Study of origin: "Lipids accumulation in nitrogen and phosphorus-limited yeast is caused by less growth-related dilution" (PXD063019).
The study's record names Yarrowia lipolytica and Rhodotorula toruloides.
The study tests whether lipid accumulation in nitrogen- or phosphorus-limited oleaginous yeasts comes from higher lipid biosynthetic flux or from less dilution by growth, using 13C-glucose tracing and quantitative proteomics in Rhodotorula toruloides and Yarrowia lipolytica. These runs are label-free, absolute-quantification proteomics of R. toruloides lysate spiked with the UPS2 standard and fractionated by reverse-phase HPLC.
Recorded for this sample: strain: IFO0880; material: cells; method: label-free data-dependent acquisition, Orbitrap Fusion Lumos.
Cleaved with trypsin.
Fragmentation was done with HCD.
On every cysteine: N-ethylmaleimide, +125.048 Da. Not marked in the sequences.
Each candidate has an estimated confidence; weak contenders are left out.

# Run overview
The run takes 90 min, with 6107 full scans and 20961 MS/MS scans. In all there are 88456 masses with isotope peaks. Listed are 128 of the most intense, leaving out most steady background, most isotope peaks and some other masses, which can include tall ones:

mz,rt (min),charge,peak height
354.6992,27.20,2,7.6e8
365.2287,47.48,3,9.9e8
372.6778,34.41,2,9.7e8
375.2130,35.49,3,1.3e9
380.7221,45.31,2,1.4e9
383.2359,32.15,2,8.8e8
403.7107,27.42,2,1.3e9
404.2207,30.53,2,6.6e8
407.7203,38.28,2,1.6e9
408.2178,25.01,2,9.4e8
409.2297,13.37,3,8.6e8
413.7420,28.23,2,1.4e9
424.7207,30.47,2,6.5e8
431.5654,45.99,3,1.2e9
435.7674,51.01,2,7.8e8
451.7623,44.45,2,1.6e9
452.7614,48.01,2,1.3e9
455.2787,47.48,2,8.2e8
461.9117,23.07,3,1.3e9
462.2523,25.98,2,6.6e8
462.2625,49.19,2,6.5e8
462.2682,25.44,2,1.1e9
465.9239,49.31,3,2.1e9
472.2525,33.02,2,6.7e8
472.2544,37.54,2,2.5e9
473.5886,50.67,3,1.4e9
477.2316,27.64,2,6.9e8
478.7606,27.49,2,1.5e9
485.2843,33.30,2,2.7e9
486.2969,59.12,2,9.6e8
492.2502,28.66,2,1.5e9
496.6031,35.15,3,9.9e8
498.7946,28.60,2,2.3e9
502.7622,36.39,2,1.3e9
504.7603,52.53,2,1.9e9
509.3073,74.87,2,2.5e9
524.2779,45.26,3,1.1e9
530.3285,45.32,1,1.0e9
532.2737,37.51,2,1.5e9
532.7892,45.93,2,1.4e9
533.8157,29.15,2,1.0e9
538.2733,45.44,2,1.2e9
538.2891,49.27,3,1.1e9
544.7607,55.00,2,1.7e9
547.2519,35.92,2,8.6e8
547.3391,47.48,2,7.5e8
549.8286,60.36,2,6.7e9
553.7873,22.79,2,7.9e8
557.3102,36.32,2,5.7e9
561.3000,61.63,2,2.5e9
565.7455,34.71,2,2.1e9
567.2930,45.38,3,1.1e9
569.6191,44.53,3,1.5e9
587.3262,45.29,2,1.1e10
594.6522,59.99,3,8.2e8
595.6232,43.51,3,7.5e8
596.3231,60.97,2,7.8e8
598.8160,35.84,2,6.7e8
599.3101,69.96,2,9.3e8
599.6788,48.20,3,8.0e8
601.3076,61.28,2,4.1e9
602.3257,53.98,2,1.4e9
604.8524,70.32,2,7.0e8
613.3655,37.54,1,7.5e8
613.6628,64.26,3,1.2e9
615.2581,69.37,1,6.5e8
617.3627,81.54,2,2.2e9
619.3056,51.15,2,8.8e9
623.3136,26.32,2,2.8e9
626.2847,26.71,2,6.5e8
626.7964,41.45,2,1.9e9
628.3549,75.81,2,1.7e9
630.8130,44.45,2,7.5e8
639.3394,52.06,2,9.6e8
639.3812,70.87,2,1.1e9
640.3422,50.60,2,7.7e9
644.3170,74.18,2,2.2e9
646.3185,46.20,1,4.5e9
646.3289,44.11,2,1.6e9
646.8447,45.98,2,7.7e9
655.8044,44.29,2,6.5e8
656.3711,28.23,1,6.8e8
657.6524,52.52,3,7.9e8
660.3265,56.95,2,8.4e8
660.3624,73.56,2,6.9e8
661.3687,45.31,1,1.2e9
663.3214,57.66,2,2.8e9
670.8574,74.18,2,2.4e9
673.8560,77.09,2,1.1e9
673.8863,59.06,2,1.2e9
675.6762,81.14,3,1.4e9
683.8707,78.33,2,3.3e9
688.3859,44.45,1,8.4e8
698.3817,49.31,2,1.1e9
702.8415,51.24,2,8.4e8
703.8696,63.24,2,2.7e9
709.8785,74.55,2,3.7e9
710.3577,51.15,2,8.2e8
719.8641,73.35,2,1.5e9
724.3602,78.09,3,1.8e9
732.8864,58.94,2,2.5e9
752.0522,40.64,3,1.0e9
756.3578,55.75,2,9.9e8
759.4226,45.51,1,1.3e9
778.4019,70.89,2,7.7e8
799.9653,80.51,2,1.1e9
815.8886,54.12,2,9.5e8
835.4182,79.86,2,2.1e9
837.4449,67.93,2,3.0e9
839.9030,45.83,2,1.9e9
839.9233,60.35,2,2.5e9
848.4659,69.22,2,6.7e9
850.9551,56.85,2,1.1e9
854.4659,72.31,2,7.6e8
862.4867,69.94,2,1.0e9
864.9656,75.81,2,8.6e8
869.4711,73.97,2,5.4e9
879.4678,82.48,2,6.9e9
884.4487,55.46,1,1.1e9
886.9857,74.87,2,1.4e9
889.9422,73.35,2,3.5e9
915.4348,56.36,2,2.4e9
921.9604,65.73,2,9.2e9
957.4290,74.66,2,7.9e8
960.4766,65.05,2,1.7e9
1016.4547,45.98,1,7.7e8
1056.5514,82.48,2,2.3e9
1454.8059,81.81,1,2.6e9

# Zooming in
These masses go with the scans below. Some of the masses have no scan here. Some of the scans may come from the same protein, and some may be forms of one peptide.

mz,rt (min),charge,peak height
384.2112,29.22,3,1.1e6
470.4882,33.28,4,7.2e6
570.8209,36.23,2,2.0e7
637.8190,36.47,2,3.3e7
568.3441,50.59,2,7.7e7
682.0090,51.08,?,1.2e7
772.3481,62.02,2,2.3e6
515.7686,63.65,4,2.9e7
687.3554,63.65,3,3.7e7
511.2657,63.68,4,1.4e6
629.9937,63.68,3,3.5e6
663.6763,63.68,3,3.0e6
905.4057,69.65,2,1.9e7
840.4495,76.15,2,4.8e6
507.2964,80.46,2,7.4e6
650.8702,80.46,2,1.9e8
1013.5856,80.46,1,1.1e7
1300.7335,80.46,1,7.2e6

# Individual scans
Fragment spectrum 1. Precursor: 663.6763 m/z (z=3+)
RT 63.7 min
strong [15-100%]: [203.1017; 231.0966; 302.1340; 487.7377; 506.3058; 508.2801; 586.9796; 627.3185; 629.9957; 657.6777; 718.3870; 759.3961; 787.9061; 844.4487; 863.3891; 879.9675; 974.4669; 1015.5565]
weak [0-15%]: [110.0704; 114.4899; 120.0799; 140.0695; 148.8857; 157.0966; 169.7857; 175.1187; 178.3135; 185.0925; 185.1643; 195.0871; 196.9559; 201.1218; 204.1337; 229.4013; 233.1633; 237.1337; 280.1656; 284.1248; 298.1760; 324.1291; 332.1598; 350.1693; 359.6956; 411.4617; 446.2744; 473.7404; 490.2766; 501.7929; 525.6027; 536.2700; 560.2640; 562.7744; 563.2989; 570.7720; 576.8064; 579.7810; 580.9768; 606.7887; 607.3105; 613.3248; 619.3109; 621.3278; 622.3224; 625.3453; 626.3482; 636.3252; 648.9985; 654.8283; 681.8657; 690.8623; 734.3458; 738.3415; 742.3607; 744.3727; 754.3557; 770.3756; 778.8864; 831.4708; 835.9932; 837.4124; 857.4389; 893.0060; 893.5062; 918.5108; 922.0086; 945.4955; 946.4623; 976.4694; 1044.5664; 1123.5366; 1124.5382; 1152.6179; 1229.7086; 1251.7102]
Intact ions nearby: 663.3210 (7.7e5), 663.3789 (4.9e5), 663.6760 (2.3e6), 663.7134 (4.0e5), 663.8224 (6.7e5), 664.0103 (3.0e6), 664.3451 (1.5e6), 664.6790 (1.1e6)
Fragment ions:
| m/z | ion |
|---|---|
| 175.12 | y(1) +R |
| 506.31 | y(4) +FAL |
| 621.33 | y(5) +D |
| 718.39 | y(6) +P |
| 359.70 | y(6)^2 |
| 831.47 | y(7) +L |
| 918.51 | y(8) +S |
| 1015.56 | y(9) +P |
| 508.28 | y(9)^2 |
| 1152.62 | y(10) +H |
| 576.81 | y(10)^2 |
| 626.35 | y(11)^2 +V |
| 690.86 | y(12)^2 +E |
| 759.40 | y(13)^2 +H |
| 787.91 | y(14)^2 +G |
| 844.45 | y(15)^2 +L |
| 563.30 | y(15)^3 |
| 879.97 | y(16)^2 +A |
| 586.98 | y(16)^3 |
| 630.00 | y(17)^3 +E |
| 231.10 | b(2) +TE |
| 302.13 | b(3) +A |
| 738.34 | b(7) |
| 837.41 | b(8) +V |
| 974.47 | b(9) +H |
| 487.74 | b(9)^2 |
| 536.27 | b(10)^2 +P |
| 579.78 | b(11)^2 +S |
| 636.33 | b(12)^2 +L |
| 742.36 | b(14)^2 +PD |
| 681.87 | y(12)-18^2 |
| 284.12 | b(3)-18 |
| 570.77 | b(11)-18^2 |
| 627.32 | b(12)-18^2 |
| 203.10 | a(2) |
| 657.68 | precursor-18^3 |
| 157.10 | internal PS-28 |
| 185.09 | internal PS |
| 195.09 | internal GH |
| 201.12 | internal SL |
| 237.13 | internal VH |
| 280.17 | internal PSL-18 |
| 298.18 | internal PSL |
| 324.13 | internal GHE |
| 110.07 | immonium H |
| 120.08 | immonium F |
First choice: TEALGHEVHPSLPDFALR
ID confidence: 99%
Lower-ranked matches: n/a
From: tRNA (guanine(37)-N1)-methyltransferase (FGENESH: predicted gene_9.475, A0A0K3CK22)

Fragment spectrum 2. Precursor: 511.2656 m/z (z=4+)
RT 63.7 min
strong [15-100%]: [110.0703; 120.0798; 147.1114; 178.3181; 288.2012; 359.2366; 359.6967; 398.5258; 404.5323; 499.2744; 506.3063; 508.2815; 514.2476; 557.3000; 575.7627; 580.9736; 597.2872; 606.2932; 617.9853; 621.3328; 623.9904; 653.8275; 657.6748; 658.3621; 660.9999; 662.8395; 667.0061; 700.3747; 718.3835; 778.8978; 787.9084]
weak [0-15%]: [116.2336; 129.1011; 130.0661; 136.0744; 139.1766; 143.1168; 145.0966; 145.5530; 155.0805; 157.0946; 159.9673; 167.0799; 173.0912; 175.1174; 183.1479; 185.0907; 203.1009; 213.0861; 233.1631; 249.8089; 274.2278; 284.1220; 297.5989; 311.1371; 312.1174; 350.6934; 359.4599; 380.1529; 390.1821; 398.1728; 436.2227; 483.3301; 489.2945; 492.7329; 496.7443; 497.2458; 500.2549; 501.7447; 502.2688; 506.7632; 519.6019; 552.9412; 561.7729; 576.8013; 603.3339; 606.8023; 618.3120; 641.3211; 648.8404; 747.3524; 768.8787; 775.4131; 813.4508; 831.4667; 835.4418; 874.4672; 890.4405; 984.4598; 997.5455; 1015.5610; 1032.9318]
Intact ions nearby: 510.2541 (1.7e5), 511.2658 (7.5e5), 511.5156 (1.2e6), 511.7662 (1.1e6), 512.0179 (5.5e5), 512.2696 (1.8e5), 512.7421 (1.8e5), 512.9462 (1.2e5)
Relative to scan 1, this peptide measures about 53.03 Da heavier. The two peak together, so the shorter may have broken off the longer in the ion source. Recurring here: that scan's y(4), y(5), y(6), y(6)^2, y(7), y(9), y(9)^2 and y(10)^2. Moved by the same mass, divided by the ion's charge: that scan's b(8) to 890.44 (b(9) here), b(9)^2 to 514.25 (b(10)^2 here), b(11)^2 to 606.29 (b(12)^2 here), b(12)^2 to 662.84 (b(13)^2 here), b(14)^2 to 768.88 (b(15)^2 here).
Fragment ions:
| m/z | ion |
|---|---|
| 175.12 | y(1) +R |
| 288.20 | y(2) +L |
| 359.24 | y(3) +A |
| 506.31 | y(4) +F |
| 621.33 | y(5) +D |
| 718.38 | y(6) +P |
| 359.70 | y(6)^2 |
| 831.47 | y(7) +L |
| 1015.56 | y(9) +PS |
| 508.28 | y(9)^2 |
| 576.80 | y(10)^2 +H |
| 778.90 | y(14)^2 |
| 519.60 | y(14)^3 |
| 835.44 | y(15)^2 +L |
| 557.30 | y(15)^3 |
| 580.97 | y(16)^3 +A |
| 623.99 | y(17)^3 +E |
| 657.67 | y(18)^3 +T |
| 173.09 | b(2) +AT |
| 890.44 | b(9) |
| 514.25 | b(10)^2 +H |
| 606.29 | b(12)^2 +PS |
| 404.53 | b(12)^3 |
| 662.84 | b(13)^2 +L |
| 768.88 | b(15)^2 +PD |
| 603.33 | y(5)-18 |
| 700.37 | y(6)-18 |
| 350.69 | y(6)-18^2 |
| 813.45 | y(7)-18 |
| 997.55 | y(9)-18 |
| 499.27 | y(9)-18^2 |
| 155.08 | b(2)-18 |
| 284.12 | b(3)-18 |
| 597.29 | b(12)-18^2 |
| 653.83 | b(13)-18^2 |
| 145.10 | a(2) |
| 506.76 | precursor-18^4 |
| 167.08 | internal PS-18 |
| 185.09 | internal PS |
| 213.09 | internal PD |
| 110.07 | immonium H |
| 120.08 | immonium F |
First choice: ATEALGHE(-18.01)VHPSLPDFALR
ID confidence: 75%
Lower-ranked matches: n/a
From: tRNA (guanine(37)-N1)-methyltransferase (FGENESH: predicted gene_9.475, A0A0K3CK22), if the peptide is right

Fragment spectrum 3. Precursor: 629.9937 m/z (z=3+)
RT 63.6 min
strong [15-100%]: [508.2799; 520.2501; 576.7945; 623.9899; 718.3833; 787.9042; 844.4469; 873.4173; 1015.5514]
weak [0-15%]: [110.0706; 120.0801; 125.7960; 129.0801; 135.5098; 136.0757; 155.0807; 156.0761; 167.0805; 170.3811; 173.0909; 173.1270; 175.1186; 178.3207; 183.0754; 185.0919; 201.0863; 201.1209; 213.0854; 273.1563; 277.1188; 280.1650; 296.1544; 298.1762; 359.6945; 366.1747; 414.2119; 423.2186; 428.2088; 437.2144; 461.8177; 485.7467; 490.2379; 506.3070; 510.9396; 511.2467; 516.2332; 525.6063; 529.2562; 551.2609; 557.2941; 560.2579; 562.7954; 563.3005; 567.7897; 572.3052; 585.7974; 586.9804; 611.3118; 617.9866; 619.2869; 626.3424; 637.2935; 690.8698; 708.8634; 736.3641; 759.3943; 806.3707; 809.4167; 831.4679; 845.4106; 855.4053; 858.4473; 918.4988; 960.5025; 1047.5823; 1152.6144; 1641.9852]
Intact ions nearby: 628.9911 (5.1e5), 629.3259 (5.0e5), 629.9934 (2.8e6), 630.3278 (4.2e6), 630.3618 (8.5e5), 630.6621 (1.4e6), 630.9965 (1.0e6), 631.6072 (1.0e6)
Relative to scan 1, the neutral mass is about 101.05 Da lighter. The two peak together, so the shorter may have broken off the longer in the ion source. Recurring here: that scan's y(10), y(11)^2, y(12)^2, y(13)^2, y(14)^2, y(15)^2, y(15)^3 and y(16)^3. Shifted by that mass, divided by the ion's charge: that scan's b(3) to 201.09 (b(2) here), b(7) to 637.29 (b(6) here), b(8) to 736.36 (b(7) here), b(9) to 873.42 (b(8) here), b(9)^2 to 437.21 (b(8)^2 here).
Fragment ions:
| m/z | ion |
|---|---|
| 175.12 | y(1) +R |
| 506.31 | y(4) +FAL |
| 718.38 | y(6) +PD |
| 359.69 | y(6)^2 |
| 831.47 | y(7) +L |
| 918.50 | y(8) +S |
| 1015.55 | y(9) +P |
| 508.28 | y(9)^2 |
| 1152.61 | y(10) +H |
| 626.34 | y(11)^2 +V |
| 690.87 | y(12)^2 +E |
| 759.39 | y(13)^2 +H |
| 787.90 | y(14)^2 +G |
| 525.61 | y(14)^3 |
| 844.45 | y(15)^2 +L |
| 563.30 | y(15)^3 |
| 586.98 | y(16)^3 +A |
| 201.09 | b(2) +EA |
| 637.29 | b(6) |
| 736.36 | b(7) +V |
| 873.42 | b(8) +H |
| 437.21 | b(8)^2 |
| 485.75 | b(9)^2 +P |
| 529.26 | b(10)^2 +S |
| 585.80 | b(11)^2 +L |
| 183.08 | b(2)-18 |
| 490.24 | b(5)-18 |
| 619.29 | b(6)-18 |
| 855.41 | b(8)-18 |
| 428.21 | b(8)-18^2 |
| 520.25 | b(10)-18^2 |
| 576.79 | b(11)-18^2 |
| 173.09 | a(2) |
| 623.99 | precursor-18^3 |
| 167.08 | internal PS-18 |
| 173.13 | internal SL-28 |
| 185.09 | internal PS |
| 201.12 | internal SL |
| 213.09 | internal PD |
| 280.17 | internal PSL-18 |
| 298.18 | internal PSL |
| 366.17 | internal HEV |
| 110.07 | immonium H |
| 120.08 | immonium F |
First choice: EALGHEVHPSLPDFALR
ID confidence: 99%
Lower-ranked matches: n/a
From: tRNA (guanine(37)-N1)-methyltransferase (FGENESH: predicted gene_9.475, A0A0K3CK22)

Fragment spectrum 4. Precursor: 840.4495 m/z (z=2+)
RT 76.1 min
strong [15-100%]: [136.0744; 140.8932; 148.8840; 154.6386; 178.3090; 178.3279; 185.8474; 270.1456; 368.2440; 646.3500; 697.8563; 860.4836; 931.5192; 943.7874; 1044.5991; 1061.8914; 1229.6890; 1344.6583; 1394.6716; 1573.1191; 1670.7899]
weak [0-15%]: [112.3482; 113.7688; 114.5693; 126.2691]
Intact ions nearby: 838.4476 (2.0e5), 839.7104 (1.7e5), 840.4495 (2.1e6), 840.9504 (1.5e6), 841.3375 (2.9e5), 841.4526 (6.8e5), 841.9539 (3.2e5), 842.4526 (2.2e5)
Fragment ions:
| m/z | ion |
|---|---|
| 646.35 | y(6) |
| 860.48 | y(8) +TL |
| 931.52 | y(9) +A |
| 1044.60 | y(10) +L |
| 1229.69 | y(12) +GQ |
| 270.15 | b(3)-18 |
| 136.07 | immonium Y |
First choice: VSTYGQLATLLSSSPR
ID confidence: 90%
Lower-ranked matches: n/a
From: Methylated-DNA--protein-cysteine methyltransferase (FGENESH: predicted gene_8.21, A0A0K3CIK5)

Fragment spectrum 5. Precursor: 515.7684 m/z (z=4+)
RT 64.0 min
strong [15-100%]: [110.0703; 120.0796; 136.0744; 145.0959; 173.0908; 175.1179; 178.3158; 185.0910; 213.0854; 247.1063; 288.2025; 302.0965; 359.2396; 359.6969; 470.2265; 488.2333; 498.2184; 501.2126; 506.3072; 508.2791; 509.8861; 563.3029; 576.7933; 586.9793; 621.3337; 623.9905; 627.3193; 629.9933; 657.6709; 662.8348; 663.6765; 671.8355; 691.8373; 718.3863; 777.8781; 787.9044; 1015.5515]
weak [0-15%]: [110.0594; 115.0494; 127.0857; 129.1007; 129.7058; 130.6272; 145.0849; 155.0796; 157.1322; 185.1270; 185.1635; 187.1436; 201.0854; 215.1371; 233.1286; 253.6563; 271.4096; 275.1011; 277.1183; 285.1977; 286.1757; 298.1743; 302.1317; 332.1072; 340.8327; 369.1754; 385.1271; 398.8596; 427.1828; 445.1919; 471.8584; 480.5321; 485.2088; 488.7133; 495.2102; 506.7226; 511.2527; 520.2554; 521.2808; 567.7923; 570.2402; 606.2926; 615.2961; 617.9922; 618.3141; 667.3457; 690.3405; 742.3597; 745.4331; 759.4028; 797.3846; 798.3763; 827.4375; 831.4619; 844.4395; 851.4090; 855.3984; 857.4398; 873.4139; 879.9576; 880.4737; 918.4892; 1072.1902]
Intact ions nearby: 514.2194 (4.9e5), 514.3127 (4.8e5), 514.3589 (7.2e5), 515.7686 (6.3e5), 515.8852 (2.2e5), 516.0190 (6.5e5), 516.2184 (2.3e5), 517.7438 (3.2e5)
Against scan 1, the neutral mass is about 71.04 Da heavier. Recurring here: that scan's y(9)^2, y(13)^2, y(14)^2, y(15)^2, y(15)^3, y(16)^2, y(16)^3 and y(17)^3. Shifted by that mass, divided by the ion's charge: that scan's b(2) to 302.13 (b(3) here), b(11)^2 to 615.30 (b(12)^2 here), b(12)^2 to 671.84 (b(13)^2 here), b(14)^2 to 777.88 (b(15)^2 here).
Fragment ions:
| m/z | ion |
|---|---|
| 175.12 | y(1) +R |
| 288.20 | y(2) +L |
| 359.24 | y(3) +A |
| 506.31 | y(4) +F |
| 253.66 | y(4)^2 |
| 621.33 | y(5) +D |
| 718.39 | y(6) +P |
| 359.70 | y(6)^2 |
| 831.46 | y(7) +L |
| 918.49 | y(8) +S |
| 1015.55 | y(9) +P |
| 508.28 | y(9)^2 |
| 759.40 | y(13)^2 |
| 787.90 | y(14)^2 +G |
| 844.44 | y(15)^2 +L |
| 563.30 | y(15)^3 |
| 879.96 | y(16)^2 +A |
| 586.98 | y(16)^3 |
| 629.99 | y(17)^3 +E |
| 663.68 | y(18)^3 +T |
| 173.09 | b(2) +AT |
| 302.13 | b(3) +E |
| 615.30 | b(12)^2 |
| 671.84 | b(13)^2 +L |
| 777.88 | b(15)^2 +PD |
| 851.41 | b(16)^2 +F |
| 155.08 | b(2)-18 |
| 606.29 | b(12)-18^2 |
| 662.83 | b(13)-18^2 |
| 145.10 | a(2) |
| 157.13 | internal AL-28 |
| 185.09 | internal PS |
| 185.13 | internal AL |
| 201.09 | internal EA |
| 213.09 | internal PD |
| 298.17 | internal PSL |
| 110.07 | immonium H |
| 120.08 | immonium F |
First choice: ATEALGHEVHPSLPDFALR
ID confidence: 99%
Lower-ranked matches: n/a
From: tRNA (guanine(37)-N1)-methyltransferase (FGENESH: predicted gene_9.475, A0A0K3CK22)

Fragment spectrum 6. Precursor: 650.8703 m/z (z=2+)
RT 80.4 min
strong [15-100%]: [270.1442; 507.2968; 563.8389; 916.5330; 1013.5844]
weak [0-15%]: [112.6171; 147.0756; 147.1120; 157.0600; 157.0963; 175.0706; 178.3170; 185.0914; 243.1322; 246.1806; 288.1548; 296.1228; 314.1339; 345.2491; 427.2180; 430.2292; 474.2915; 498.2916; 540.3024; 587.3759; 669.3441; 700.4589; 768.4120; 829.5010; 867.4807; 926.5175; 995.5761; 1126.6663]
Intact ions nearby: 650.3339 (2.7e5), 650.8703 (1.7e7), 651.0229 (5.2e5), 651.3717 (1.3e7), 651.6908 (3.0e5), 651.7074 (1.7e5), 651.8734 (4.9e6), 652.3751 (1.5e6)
Fragment ions:
| m/z | ion |
|---|---|
| 147.11 | y(1) +K |
| 246.18 | y(2) +V |
| 345.25 | y(3) +V |
| 474.29 | y(4) +E |
| 587.38 | y(5) +L |
| 700.46 | y(6) +L |
| 829.50 | y(7) +E |
| 916.53 | y(8) +S |
| 1013.58 | y(9) +P |
| 507.30 | y(9)^2 |
| 1126.67 | y(10) +L |
| 563.84 | y(10)^2 |
| 175.07 | b(2) +SS |
| 288.15 | b(3) +L |
| 995.58 | y(9)-18 |
| 498.29 | y(9)-18^2 |
| 157.06 | b(2)-18 |
| 270.14 | b(3)-18 |
| 147.08 | a(2) |
| 157.10 | internal PS-28 |
| 185.09 | internal PS |
| 243.13 | internal EL |
| 296.12 | internal PSE-18 |
| 314.13 | internal PSE |
| 427.22 | internal LPSE |
| 540.30 | internal PSELL |
| 669.34 | internal PSELLE |
First choice: SSLPSELLEVVK
ID confidence: 99%
Lower-ranked matches: n/a
From: tRNA (guanine(37)-N1)-methyltransferase (FGENESH: predicted gene_9.475, A0A0K3CK22)

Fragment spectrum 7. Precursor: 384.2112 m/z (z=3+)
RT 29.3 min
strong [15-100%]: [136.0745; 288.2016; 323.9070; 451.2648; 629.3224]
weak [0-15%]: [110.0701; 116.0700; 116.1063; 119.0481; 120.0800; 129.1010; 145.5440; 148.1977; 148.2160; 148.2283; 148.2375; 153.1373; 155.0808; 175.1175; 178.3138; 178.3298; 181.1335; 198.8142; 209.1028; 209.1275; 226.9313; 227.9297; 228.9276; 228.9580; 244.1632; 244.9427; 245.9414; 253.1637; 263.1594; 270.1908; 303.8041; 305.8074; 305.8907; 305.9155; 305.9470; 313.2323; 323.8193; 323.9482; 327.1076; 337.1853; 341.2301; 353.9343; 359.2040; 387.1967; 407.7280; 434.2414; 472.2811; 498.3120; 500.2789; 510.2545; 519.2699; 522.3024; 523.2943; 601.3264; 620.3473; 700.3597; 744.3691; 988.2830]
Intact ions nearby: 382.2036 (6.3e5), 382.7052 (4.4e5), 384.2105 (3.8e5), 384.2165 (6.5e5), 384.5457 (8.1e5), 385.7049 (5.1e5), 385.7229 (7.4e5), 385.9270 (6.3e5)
Fragment ions:
| m/z | ion |
|---|---|
| 175.12 | y(1) +R |
| 288.20 | y(2) +L |
| 451.26 | y(3) +Y |
| 522.30 | y(4) +A |
| 519.27 | y(8)^2 |
| 270.19 | b(2) +IR |
| 500.28 | b(4) +TE |
| 629.32 | b(5) +E |
| 700.36 | b(6) +A |
| 434.24 | y(3)-17 |
| 253.16 | b(2)-17 |
| 601.33 | a(5) |
| 387.20 | internal RTE |
| 136.07 | immonium Y |
First choice: IRTEEAYLR
ID confidence: 99%
Lower-ranked matches: n/a
From: tryptophan--tRNA ligase (FGENESH: predicted gene_7.396, A0A0K3CI14)

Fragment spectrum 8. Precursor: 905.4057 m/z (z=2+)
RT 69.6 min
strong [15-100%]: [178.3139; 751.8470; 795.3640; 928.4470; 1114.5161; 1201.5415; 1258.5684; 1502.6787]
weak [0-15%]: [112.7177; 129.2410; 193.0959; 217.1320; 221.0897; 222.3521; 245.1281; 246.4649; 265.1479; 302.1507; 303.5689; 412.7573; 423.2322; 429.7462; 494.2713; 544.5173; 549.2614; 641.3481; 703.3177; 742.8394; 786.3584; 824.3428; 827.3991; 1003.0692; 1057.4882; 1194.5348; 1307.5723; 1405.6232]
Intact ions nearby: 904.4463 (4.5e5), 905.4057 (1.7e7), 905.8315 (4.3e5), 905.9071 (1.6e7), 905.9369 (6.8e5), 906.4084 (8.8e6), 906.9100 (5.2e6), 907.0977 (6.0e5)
Fragment ions:
| m/z | ion |
|---|---|
| 423.23 | y(3) +TFR |
| 494.27 | y(4) +A |
| 641.35 | y(5) +F |
| 827.40 | y(7) +GE |
| 928.45 | y(8) +T |
| 1057.49 | y(9) +E |
| 1114.52 | y(10) +G |
| 1201.54 | y(11) +S |
| 1258.57 | y(12) +G |
| 1405.62 | y(13) +F |
| 703.32 | y(13)^2 |
| 1502.68 | y(14) +P |
| 751.85 | y(14)^2 |
| 795.36 | y(15)^2 +S |
| 221.09 | b(2) +GY |
| 742.84 | y(14)-18^2 |
| 786.36 | y(15)-18^2 |
| 193.10 | a(2) |
| 217.13 | internal PF-28 |
| 245.13 | internal PF |
| 302.15 | internal PFG |
First choice: GYSPFGSGETGEFATFR
ID confidence: 99%
Lower-ranked matches: n/a
From: BY PROTMAP: gi|472588676|gb|EMS26148.1| tubulin/FtsZ, GTPase domain containing protein [Rhodosporidium toruloides NP11] gi|647396465|emb|CDR38694.1| RHTO0S03e12266g1_1 [Rhodosporidium toruloides] (FGENESH: predicted gene_17.37, A0A0K3CQQ7)

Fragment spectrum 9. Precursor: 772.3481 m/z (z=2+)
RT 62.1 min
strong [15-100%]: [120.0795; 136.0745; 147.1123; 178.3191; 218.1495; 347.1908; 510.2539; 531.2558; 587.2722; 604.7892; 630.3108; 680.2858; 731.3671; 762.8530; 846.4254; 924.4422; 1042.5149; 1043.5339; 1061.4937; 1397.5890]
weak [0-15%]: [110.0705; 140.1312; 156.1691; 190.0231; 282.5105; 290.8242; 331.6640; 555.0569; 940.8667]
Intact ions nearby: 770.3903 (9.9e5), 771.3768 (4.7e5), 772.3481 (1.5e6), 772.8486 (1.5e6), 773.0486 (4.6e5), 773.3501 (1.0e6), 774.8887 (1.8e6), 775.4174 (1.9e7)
Fragment ions: none made
First choice: no reliable match

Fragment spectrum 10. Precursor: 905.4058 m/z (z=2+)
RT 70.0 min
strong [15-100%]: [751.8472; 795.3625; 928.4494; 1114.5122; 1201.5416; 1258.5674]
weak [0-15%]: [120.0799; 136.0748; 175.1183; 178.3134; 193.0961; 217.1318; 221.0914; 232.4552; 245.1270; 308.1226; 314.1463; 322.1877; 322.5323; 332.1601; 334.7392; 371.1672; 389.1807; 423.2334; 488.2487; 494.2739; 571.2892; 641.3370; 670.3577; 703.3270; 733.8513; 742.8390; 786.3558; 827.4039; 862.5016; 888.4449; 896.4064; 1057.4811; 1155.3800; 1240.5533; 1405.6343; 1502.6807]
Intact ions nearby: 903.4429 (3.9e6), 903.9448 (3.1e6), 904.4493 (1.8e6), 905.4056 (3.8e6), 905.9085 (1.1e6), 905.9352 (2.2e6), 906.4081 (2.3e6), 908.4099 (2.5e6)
Same precursor as scan 8 and at about the same time. Recurring here: that scan's y(10), y(11), y(12), y(13), y(13)^2, y(14), y(14)^2 and y(15)^2.
Fragment ions:
| m/z | ion |
|---|---|
| 175.12 | y(1) +R |
| 322.19 | y(2) +F |
| 423.23 | y(3) +T |
| 494.27 | y(4) +A |
| 641.34 | y(5) +F |
| 827.40 | y(7) +GE |
| 928.45 | y(8) +T |
| 1057.48 | y(9) +E |
| 1114.51 | y(10) +G |
| 1201.54 | y(11) +S |
| 1258.57 | y(12) +G |
| 1405.63 | y(13) +F |
| 703.33 | y(13)^2 |
| 1502.68 | y(14) +P |
| 751.85 | y(14)^2 |
| 795.36 | y(15)^2 +S |
| 221.09 | b(2) +GY |
| 308.12 | b(3) +S |
| 1240.55 | y(12)-18 |
| 742.84 | y(14)-18^2 |
| 786.36 | y(15)-18^2 |
| 193.10 | a(2) |
| 896.41 | precursor-18^2 |
| 217.13 | internal PF-28 |
| 245.13 | internal PF |
| 314.15 | internal SPF-18 |
| 332.16 | internal SPF |
| 389.18 | internal SPFG |
| 120.08 | immonium F |
| 136.07 | immonium Y |
First choice: GYSPFGSGETGEFATFR
ID confidence: 99%
Lower-ranked matches: n/a
From: BY PROTMAP: gi|472588676|gb|EMS26148.1| tubulin/FtsZ, GTPase domain containing protein [Rhodosporidium toruloides NP11] gi|647396465|emb|CDR38694.1| RHTO0S03e12266g1_1 [Rhodosporidium toruloides] (FGENESH: predicted gene_17.37, A0A0K3CQQ7)

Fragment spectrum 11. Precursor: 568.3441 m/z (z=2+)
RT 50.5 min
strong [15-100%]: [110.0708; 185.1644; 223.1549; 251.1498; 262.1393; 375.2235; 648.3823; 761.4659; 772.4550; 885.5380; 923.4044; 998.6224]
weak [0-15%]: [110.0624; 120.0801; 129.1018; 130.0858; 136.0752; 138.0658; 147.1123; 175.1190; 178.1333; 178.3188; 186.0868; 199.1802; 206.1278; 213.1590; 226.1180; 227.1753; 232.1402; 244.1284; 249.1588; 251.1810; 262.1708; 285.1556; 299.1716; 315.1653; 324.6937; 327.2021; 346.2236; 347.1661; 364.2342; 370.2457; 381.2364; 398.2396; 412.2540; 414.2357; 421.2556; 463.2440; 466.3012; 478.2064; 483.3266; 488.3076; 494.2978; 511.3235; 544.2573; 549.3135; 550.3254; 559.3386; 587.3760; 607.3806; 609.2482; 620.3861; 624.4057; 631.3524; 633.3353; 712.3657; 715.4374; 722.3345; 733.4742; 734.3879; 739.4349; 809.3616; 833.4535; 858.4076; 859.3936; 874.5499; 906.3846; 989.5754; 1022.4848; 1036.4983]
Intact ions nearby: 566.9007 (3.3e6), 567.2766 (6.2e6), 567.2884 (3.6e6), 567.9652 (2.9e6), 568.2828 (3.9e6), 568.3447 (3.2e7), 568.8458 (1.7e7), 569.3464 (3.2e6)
Fragment ions:
| m/z | ion |
|---|---|
| 147.11 | y(1) +K |
| 262.14 | y(2) +D |
| 375.22 | y(3) +L |
| 488.31 | y(4) +I |
| 587.38 | y(5) +V |
| 715.44 | y(6) +Q |
| 772.46 | y(7) +G |
| 885.54 | y(8) +I |
| 998.62 | y(9) +L |
| 251.15 | b(2) +HL |
| 364.23 | b(3) +I |
| 421.26 | b(4) +G |
| 549.31 | b(5) +Q |
| 648.38 | b(6) +V |
| 324.69 | b(6)^2 |
| 761.47 | b(7) +I |
| 381.24 | b(7)^2 |
| 874.55 | b(8) +L |
| 989.58 | b(9) +D |
| 129.10 | y(1)-18 |
| 130.09 | y(1)-17 |
| 244.13 | y(2)-18 |
| 346.22 | b(3)-18 |
| 631.35 | b(6)-17 |
| 223.15 | a(2) |
| 620.39 | a(6) |
| 733.47 | a(7) |
| 559.34 | precursor-18^2 |
| 185.16 | internal VI-28 |
| 186.09 | internal GQ |
| 199.18 | internal LI-28 |
| 213.16 | internal VI |
| 227.18 | internal LI |
| 285.16 | internal GQV |
| 299.17 | internal IGQ |
| 398.24 | internal IGQV |
| 412.25 | internal LIGQ |
| 110.07 | immonium H |
First choice: HLIGQVILDK
ID confidence: 99%
Lower-ranked matches: n/a
From: tRNA (guanine(37)-N1)-methyltransferase (FGENESH: predicted gene_9.475, A0A0K3CK22)

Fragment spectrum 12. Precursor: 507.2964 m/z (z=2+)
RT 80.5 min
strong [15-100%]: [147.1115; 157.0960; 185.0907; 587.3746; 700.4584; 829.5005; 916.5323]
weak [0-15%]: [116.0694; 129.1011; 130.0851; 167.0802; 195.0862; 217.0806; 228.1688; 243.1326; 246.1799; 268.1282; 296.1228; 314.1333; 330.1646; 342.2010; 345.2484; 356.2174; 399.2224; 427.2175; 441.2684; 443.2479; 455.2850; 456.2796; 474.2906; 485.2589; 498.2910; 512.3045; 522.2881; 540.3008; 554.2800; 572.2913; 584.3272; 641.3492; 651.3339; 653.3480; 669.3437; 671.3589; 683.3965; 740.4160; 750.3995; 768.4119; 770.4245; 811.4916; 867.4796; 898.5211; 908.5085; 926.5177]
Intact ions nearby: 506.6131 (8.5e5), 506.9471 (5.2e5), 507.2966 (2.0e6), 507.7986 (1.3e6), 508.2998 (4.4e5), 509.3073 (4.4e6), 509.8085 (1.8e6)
Against scan 6, the neutral mass is about 287.15 Da lighter. The two peak together, so the shorter may have broken off the longer in the ion source. The peaks in common include that scan's y(1), y(2), y(3), y(4), y(5), y(6), y(7) and y(8).
Fragment ions:
| m/z | ion |
|---|---|
| 147.11 | y(1) +K |
| 246.18 | y(2) +V |
| 345.25 | y(3) +V |
| 474.29 | y(4) +E |
| 587.37 | y(5) +L |
| 700.46 | y(6) +L |
| 829.50 | y(7) +E |
| 916.53 | y(8) +S |
| 185.09 | b(2) +PS |
| 314.13 | b(3) +E |
| 427.22 | b(4) +L |
| 540.30 | b(5) +L |
| 669.34 | b(6) +E |
| 768.41 | b(7) +V |
| 867.48 | b(8) +V |
| 129.10 | y(1)-18 |
| 130.09 | y(1)-17 |
| 228.17 | y(2)-18 |
| 456.28 | y(4)-18 |
| 811.49 | y(7)-18 |
| 898.52 | y(8)-18 |
| 167.08 | b(2)-18 |
| 296.12 | b(3)-18 |
| 522.29 | b(5)-18 |
| 651.33 | b(6)-18 |
| 750.40 | b(7)-18 |
| 157.10 | a(2) |
| 399.22 | a(4) |
| 512.30 | a(5) |
| 641.35 | a(6) |
| 740.42 | a(7) |
| 498.29 | precursor-18^2 |
| 217.08 | internal SE |
| 243.13 | internal EL |
| 330.16 | internal SEL |
| 342.20 | internal LEV |
| 356.22 | internal ELL |
| 441.27 | internal LEVV |
| 443.25 | internal SELL |
| 455.29 | internal LLEV |
| 485.26 | internal ELLE |
First choice: PSELLEVVK
ID confidence: 99%
Lower-ranked matches: n/a
From: tRNA (guanine(37)-N1)-methyltransferase (FGENESH: predicted gene_9.475, A0A0K3CK22)

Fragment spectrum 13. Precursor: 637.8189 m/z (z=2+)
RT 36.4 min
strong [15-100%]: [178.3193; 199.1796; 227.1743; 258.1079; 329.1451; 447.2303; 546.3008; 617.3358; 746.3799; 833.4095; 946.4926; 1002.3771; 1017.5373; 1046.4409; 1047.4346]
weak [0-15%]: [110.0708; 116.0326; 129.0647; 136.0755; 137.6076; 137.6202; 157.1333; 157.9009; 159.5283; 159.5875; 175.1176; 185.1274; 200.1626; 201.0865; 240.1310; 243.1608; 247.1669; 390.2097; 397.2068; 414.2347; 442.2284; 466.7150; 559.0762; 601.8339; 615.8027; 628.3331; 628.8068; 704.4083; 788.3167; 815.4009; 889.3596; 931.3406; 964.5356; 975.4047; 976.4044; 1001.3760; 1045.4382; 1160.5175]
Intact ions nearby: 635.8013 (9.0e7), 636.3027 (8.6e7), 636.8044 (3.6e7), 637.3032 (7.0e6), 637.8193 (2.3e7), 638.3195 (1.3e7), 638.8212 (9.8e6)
Fragment ions:
| m/z | ion |
|---|---|
| 175.12 | y(1) +R |
| 390.21 | y(4) +GAS |
| 447.23 | y(5) +G |
| 546.30 | y(6) +V |
| 617.34 | y(7) +A |
| 746.38 | y(8) +E |
| 833.41 | y(9) +S |
| 946.49 | y(10) +L |
| 1017.54 | y(11) +A |
| 129.06 | b(2) +AG |
| 258.11 | b(3) +E |
| 329.15 | b(4) +A |
| 442.23 | b(5) +L |
| 815.40 | y(9)-18 |
| 414.23 | a(5) |
| 157.13 | internal AL-28 |
| 185.13 | internal AL |
| 201.09 | internal EA |
First choice: AGEALSEAVGGASR
ID confidence: 99%
Lower-ranked matches: n/a
From: Uncharacterized protein (FGENESH: predicted gene_6.230, A0A0K3CFU9)

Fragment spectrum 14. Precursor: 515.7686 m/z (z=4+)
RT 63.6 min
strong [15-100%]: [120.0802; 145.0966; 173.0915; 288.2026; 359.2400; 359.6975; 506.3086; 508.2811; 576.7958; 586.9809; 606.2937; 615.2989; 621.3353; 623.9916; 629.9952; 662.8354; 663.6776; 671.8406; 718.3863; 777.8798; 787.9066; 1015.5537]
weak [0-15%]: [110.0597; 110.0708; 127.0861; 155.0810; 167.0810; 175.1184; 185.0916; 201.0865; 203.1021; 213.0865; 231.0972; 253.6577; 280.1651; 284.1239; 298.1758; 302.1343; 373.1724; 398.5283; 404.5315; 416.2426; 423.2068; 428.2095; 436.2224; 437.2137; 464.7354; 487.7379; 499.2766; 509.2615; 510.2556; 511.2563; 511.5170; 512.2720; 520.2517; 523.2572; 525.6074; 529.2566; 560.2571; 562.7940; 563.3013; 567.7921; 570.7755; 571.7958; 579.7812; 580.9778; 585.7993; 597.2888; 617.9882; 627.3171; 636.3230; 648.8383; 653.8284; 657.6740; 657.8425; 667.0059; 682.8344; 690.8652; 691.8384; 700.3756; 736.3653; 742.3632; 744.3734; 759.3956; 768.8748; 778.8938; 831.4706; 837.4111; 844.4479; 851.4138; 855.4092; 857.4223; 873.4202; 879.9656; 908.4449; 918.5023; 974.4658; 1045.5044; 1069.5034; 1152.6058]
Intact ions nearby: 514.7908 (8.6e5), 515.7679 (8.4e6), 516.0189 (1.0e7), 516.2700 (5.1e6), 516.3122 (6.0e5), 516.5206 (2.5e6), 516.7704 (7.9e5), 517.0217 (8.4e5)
Same precursor as scan 5 and at about the same time. Recurring here: that scan's y(13)^2, y(14)^2, y(15)^2, y(15)^3, y(16)^2, y(16)^3, y(17)^3 and y(18)^3.
Fragment ions:
| m/z | ion |
|---|---|
| 175.12 | y(1) +R |
| 288.20 | y(2) +L |
| 359.24 | y(3) +A |
| 506.31 | y(4) +F |
| 253.66 | y(4)^2 |
| 621.34 | y(5) +D |
| 718.39 | y(6) +P |
| 359.70 | y(6)^2 |
| 831.47 | y(7) +L |
| 416.24 | y(7)^2 |
| 918.50 | y(8) +S |
| 1015.55 | y(9) +P |
| 508.28 | y(9)^2 |
| 1152.61 | y(10) +H |
| 690.87 | y(12)^2 +EV |
| 759.40 | y(13)^2 +H |
| 787.91 | y(14)^2 +G |
| 525.61 | y(14)^3 |
| 844.45 | y(15)^2 +L |
| 563.30 | y(15)^3 |
| 879.97 | y(16)^2 +A |
| 586.98 | y(16)^3 |
| 630.00 | y(17)^3 +E |
| 663.68 | y(18)^3 +T |
| 173.09 | b(2) +AT |
| 302.13 | b(3) +E |
| 373.17 | b(4) +A |
| 908.44 | b(9) |
| 1045.50 | b(10) +H |
| 523.26 | b(10)^2 |
| 615.30 | b(12)^2 +PS |
| 671.84 | b(13)^2 +L |
| 777.88 | b(15)^2 +PD |
| 851.41 | b(16)^2 +F |
| 700.38 | y(6)-18 |
| 499.28 | y(9)-18^2 |
| 778.89 | y(14)-18^2 |
| 155.08 | b(2)-18 |
| 284.12 | b(3)-18 |
| 606.29 | b(12)-18^2 |
| 662.84 | b(13)-18^2 |
| 768.87 | b(15)-18^2 |
| 145.10 | a(2) |
| 511.52 | precursor-17^4 |
| 167.08 | internal PS-18 |
| 185.09 | internal PS |
| 201.09 | internal EA |
| 203.10 | internal TE-28 |
| 213.09 | internal PD |
| 231.10 | internal TE |
| 280.17 | internal PSL-18 |
| 298.18 | internal PSL |
| 437.21 | internal LGHE |
| 510.26 | internal PSLPD |
| 110.07 | immonium H |
| 120.08 | immonium F |
First choice: ATEALGHEVHPSLPDFALR
ID confidence: 99%
Lower-ranked matches: n/a
From: tRNA (guanine(37)-N1)-methyltransferase (FGENESH: predicted gene_9.475, A0A0K3CK22)

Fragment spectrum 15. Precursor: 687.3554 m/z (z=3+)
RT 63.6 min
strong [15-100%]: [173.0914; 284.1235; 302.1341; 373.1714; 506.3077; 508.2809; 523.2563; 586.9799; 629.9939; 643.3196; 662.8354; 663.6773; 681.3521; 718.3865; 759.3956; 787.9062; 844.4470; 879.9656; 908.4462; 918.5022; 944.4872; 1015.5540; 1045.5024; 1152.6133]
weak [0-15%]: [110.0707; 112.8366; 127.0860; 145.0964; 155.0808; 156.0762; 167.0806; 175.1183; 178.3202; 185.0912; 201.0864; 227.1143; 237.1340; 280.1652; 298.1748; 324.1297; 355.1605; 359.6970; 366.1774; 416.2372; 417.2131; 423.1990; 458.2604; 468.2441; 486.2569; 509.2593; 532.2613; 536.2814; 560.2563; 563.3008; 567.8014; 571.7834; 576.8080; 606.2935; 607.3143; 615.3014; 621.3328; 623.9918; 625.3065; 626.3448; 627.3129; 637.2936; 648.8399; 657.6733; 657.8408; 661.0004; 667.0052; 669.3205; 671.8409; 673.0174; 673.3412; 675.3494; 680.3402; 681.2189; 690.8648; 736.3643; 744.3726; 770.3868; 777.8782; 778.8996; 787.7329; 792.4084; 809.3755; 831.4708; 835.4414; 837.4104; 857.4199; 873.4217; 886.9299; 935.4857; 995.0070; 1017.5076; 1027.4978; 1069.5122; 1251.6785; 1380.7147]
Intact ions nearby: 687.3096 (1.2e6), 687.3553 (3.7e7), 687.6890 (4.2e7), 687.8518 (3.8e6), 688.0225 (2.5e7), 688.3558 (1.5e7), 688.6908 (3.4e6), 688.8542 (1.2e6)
The same neutral mass as scan 5, at another charge and at about the same time. Shared peaks include scan 5's y(9)^2, y(13)^2, y(14)^2, y(15)^2, y(16)^2, y(16)^3, y(17)^3 and y(18)^3.
Fragment ions:
| m/z | ion |
|---|---|
| 175.12 | y(1) +R |
| 506.31 | y(4) +FAL |
| 621.33 | y(5) +D |
| 718.39 | y(6) +P |
| 359.70 | y(6)^2 |
| 831.47 | y(7) +L |
| 416.24 | y(7)^2 |
| 918.50 | y(8) +S |
| 1015.55 | y(9) +P |
| 508.28 | y(9)^2 |
| 1152.61 | y(10) +H |
| 576.81 | y(10)^2 |
| 1251.68 | y(11) +V |
| 626.34 | y(11)^2 |
| 1380.71 | y(12) +E |
| 690.86 | y(12)^2 |
| 759.40 | y(13)^2 +H |
| 787.91 | y(14)^2 +G |
| 844.45 | y(15)^2 +L |
| 879.97 | y(16)^2 +A |
| 586.98 | y(16)^3 |
| 944.49 | y(17)^2 +E |
| 629.99 | y(17)^3 |
| 995.01 | y(18)^2 +T |
| 663.68 | y(18)^3 |
| 173.09 | b(2) +AT |
| 302.13 | b(3) +E |
| 373.17 | b(4) +A |
| 486.26 | b(5) +L |
| 680.34 | b(7) +GH |
| 809.38 | b(8) +E |
| 908.45 | b(9) +V |
| 1045.50 | b(10) +H |
| 523.26 | b(10)^2 |
| 571.78 | b(11)^2 +P |
| 615.30 | b(12)^2 +S |
| 671.84 | b(13)^2 +L |
| 777.88 | b(15)^2 +PD |
| 886.93 | b(17)^2 +FA |
| 567.80 | y(10)-18^2 |
| 778.90 | y(14)-18^2 |
| 835.44 | y(15)-18^2 |
| 935.49 | y(17)-18^2 |
| 155.08 | b(2)-18 |
| 284.12 | b(3)-18 |
| 355.16 | b(4)-18 |
| 468.24 | b(5)-18 |
| 1027.50 | b(10)-18 |
| 606.29 | b(12)-18^2 |
| 662.84 | b(13)-18^2 |
| 145.10 | a(2) |
| 458.26 | a(5) |
| 1017.51 | a(10) |
| 681.35 | precursor-18^3 |
| 167.08 | internal PS-18 |
| 185.09 | internal PS |
| 201.09 | internal EA |
| 237.13 | internal VH |
| 280.17 | internal PSL-18 |
| 298.17 | internal PSL |
| 324.13 | internal GHE |
| 366.18 | internal HEV |
| 423.20 | internal GHEV |
| 110.07 | immonium H |
First choice: ATEALGHEVHPSLPDFALR
ID confidence: 99%
Lower-ranked matches: n/a
From: tRNA (guanine(37)-N1)-methyltransferase (FGENESH: predicted gene_9.475, A0A0K3CK22)

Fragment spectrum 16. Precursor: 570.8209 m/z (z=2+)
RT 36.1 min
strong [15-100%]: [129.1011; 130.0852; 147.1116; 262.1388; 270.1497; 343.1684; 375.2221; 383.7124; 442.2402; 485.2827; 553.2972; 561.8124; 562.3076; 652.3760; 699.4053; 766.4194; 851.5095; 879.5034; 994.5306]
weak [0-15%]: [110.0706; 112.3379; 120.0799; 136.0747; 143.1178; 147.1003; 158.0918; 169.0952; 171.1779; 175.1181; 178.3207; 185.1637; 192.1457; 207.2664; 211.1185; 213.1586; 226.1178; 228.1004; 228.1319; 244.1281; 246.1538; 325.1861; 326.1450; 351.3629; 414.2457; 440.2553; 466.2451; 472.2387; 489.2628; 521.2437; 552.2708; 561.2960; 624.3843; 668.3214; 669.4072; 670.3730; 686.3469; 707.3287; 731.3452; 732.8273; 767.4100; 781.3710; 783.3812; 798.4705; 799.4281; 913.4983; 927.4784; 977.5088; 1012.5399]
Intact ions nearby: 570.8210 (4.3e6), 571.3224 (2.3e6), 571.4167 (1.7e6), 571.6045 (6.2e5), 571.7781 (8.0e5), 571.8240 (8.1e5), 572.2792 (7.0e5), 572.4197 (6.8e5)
Fragment ions:
| m/z | ion |
|---|---|
| 147.11 | y(1) +K |
| 262.14 | y(2) +D |
| 375.22 | y(3) +L |
| 489.26 | y(4) +N |
| 699.41 | y(6) +PL |
| 798.47 | y(7) +V |
| 913.50 | y(8) +D |
| 343.17 | b(3) +ARD |
| 442.24 | b(4) +V |
| 270.15 | b(5)^2 +P |
| 652.38 | b(6) +L |
| 766.42 | b(7) +N |
| 383.71 | b(7)^2 |
| 879.50 | b(8) +L |
| 440.26 | b(8)^2 |
| 994.53 | b(9) +D |
| 129.10 | y(1)-18 |
| 130.09 | y(1)-17 |
| 244.13 | y(2)-18 |
| 472.24 | y(4)-17 |
| 211.12 | b(2)-17 |
| 326.15 | b(3)-17 |
| 977.51 | b(9)-17 |
| 414.25 | a(4) |
| 624.38 | a(6) |
| 851.51 | a(8) |
| 561.81 | precursor-18^2 |
| 562.31 | precursor-17^2 |
| 228.13 | internal LN |
| 325.19 | internal PLN |
| 553.30 | internal PLNLD |
First choice: ARDVPLNLDK
ID confidence: 99%
Lower-ranked matches: n/a
From: Zinc finger protein, U4/U6.U5 tri-snRNP component SNU23 (Rt10032_c04g1834, A0A511KBS2)

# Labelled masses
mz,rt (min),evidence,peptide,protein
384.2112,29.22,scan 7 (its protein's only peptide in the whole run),IRTEEAYLR,tryptophan--tRNA ligase (A0A0K3CI14) (rests on one peptide)
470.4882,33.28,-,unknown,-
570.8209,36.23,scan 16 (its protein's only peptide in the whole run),ARDVPLNLDK,"Zinc finger protein, U4/U6.U5 tri-snRNP component SNU23 (A0A511KBS2) (rests on one peptide)"
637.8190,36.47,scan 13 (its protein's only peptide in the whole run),AGEALSEAVGGASR,Uncharacterized protein (A0A0K3CFU9) (rests on one peptide)
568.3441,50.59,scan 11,HLIGQVILDK,tRNA (guanine(37)-N1)-methyltransferase (A0A0K3CK22)
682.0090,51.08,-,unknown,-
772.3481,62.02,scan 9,unknown,-
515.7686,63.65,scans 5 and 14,ATEALGHEVHPSLPDFALR,tRNA (guanine(37)-N1)-methyltransferase (A0A0K3CK22)
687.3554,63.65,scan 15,ATEALGHEVHPSLPDFALR,tRNA (guanine(37)-N1)-methyltransferase (A0A0K3CK22)
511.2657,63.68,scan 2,ATEALGHE(-18.01)VHPSLPDFALR (uncertain),"tRNA (guanine(37)-N1)-methyltransferase (A0A0K3CK22), if the peptide is right"
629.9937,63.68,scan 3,EALGHEVHPSLPDFALR,tRNA (guanine(37)-N1)-methyltransferase (A0A0K3CK22)
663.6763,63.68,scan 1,TEALGHEVHPSLPDFALR,tRNA (guanine(37)-N1)-methyltransferase (A0A0K3CK22)
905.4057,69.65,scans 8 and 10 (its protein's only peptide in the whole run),GYSPFGSGETGEFATFR,"BY PROTMAP: gi|472588676|gb|EMS26148.1| tubulin/FtsZ, GTPase domain containing protein [Rhodosporidium toruloides NP11] gi|647396465|emb|CDR38694.1| RHTO0S03e12266g1_1 [Rhodosporidium toruloides] (A0A0K3CQQ7) (rests on one peptide)"
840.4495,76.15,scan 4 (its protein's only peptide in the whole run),VSTYGQLATLLSSSPR,Methylated-DNA--protein-cysteine methyltransferase (A0A0K3CIK5) (rests on one peptide)
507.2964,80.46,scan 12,PSELLEVVK,tRNA (guanine(37)-N1)-methyltransferase (A0A0K3CK22)
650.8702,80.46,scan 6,SSLPSELLEVVK,tRNA (guanine(37)-N1)-methyltransferase (A0A0K3CK22)
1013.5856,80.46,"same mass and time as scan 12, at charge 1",PSELLEVVK,tRNA (guanine(37)-N1)-methyltransferase (A0A0K3CK22)
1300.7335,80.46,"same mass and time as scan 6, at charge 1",SSLPSELLEVVK,tRNA (guanine(37)-N1)-methyltransferase (A0A0K3CK22)

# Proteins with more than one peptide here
- Scans 1, 3, 5, 6, 11, 12, 14 and 15: 6 peptides of tRNA (guanine(37)-N1)-methyltransferase (FGENESH: predicted gene_9.475, A0A0K3CK22). These scans cover residues 65-76, 136-145 and 423-441 of its 465 residues. Scan 2 may belong here too.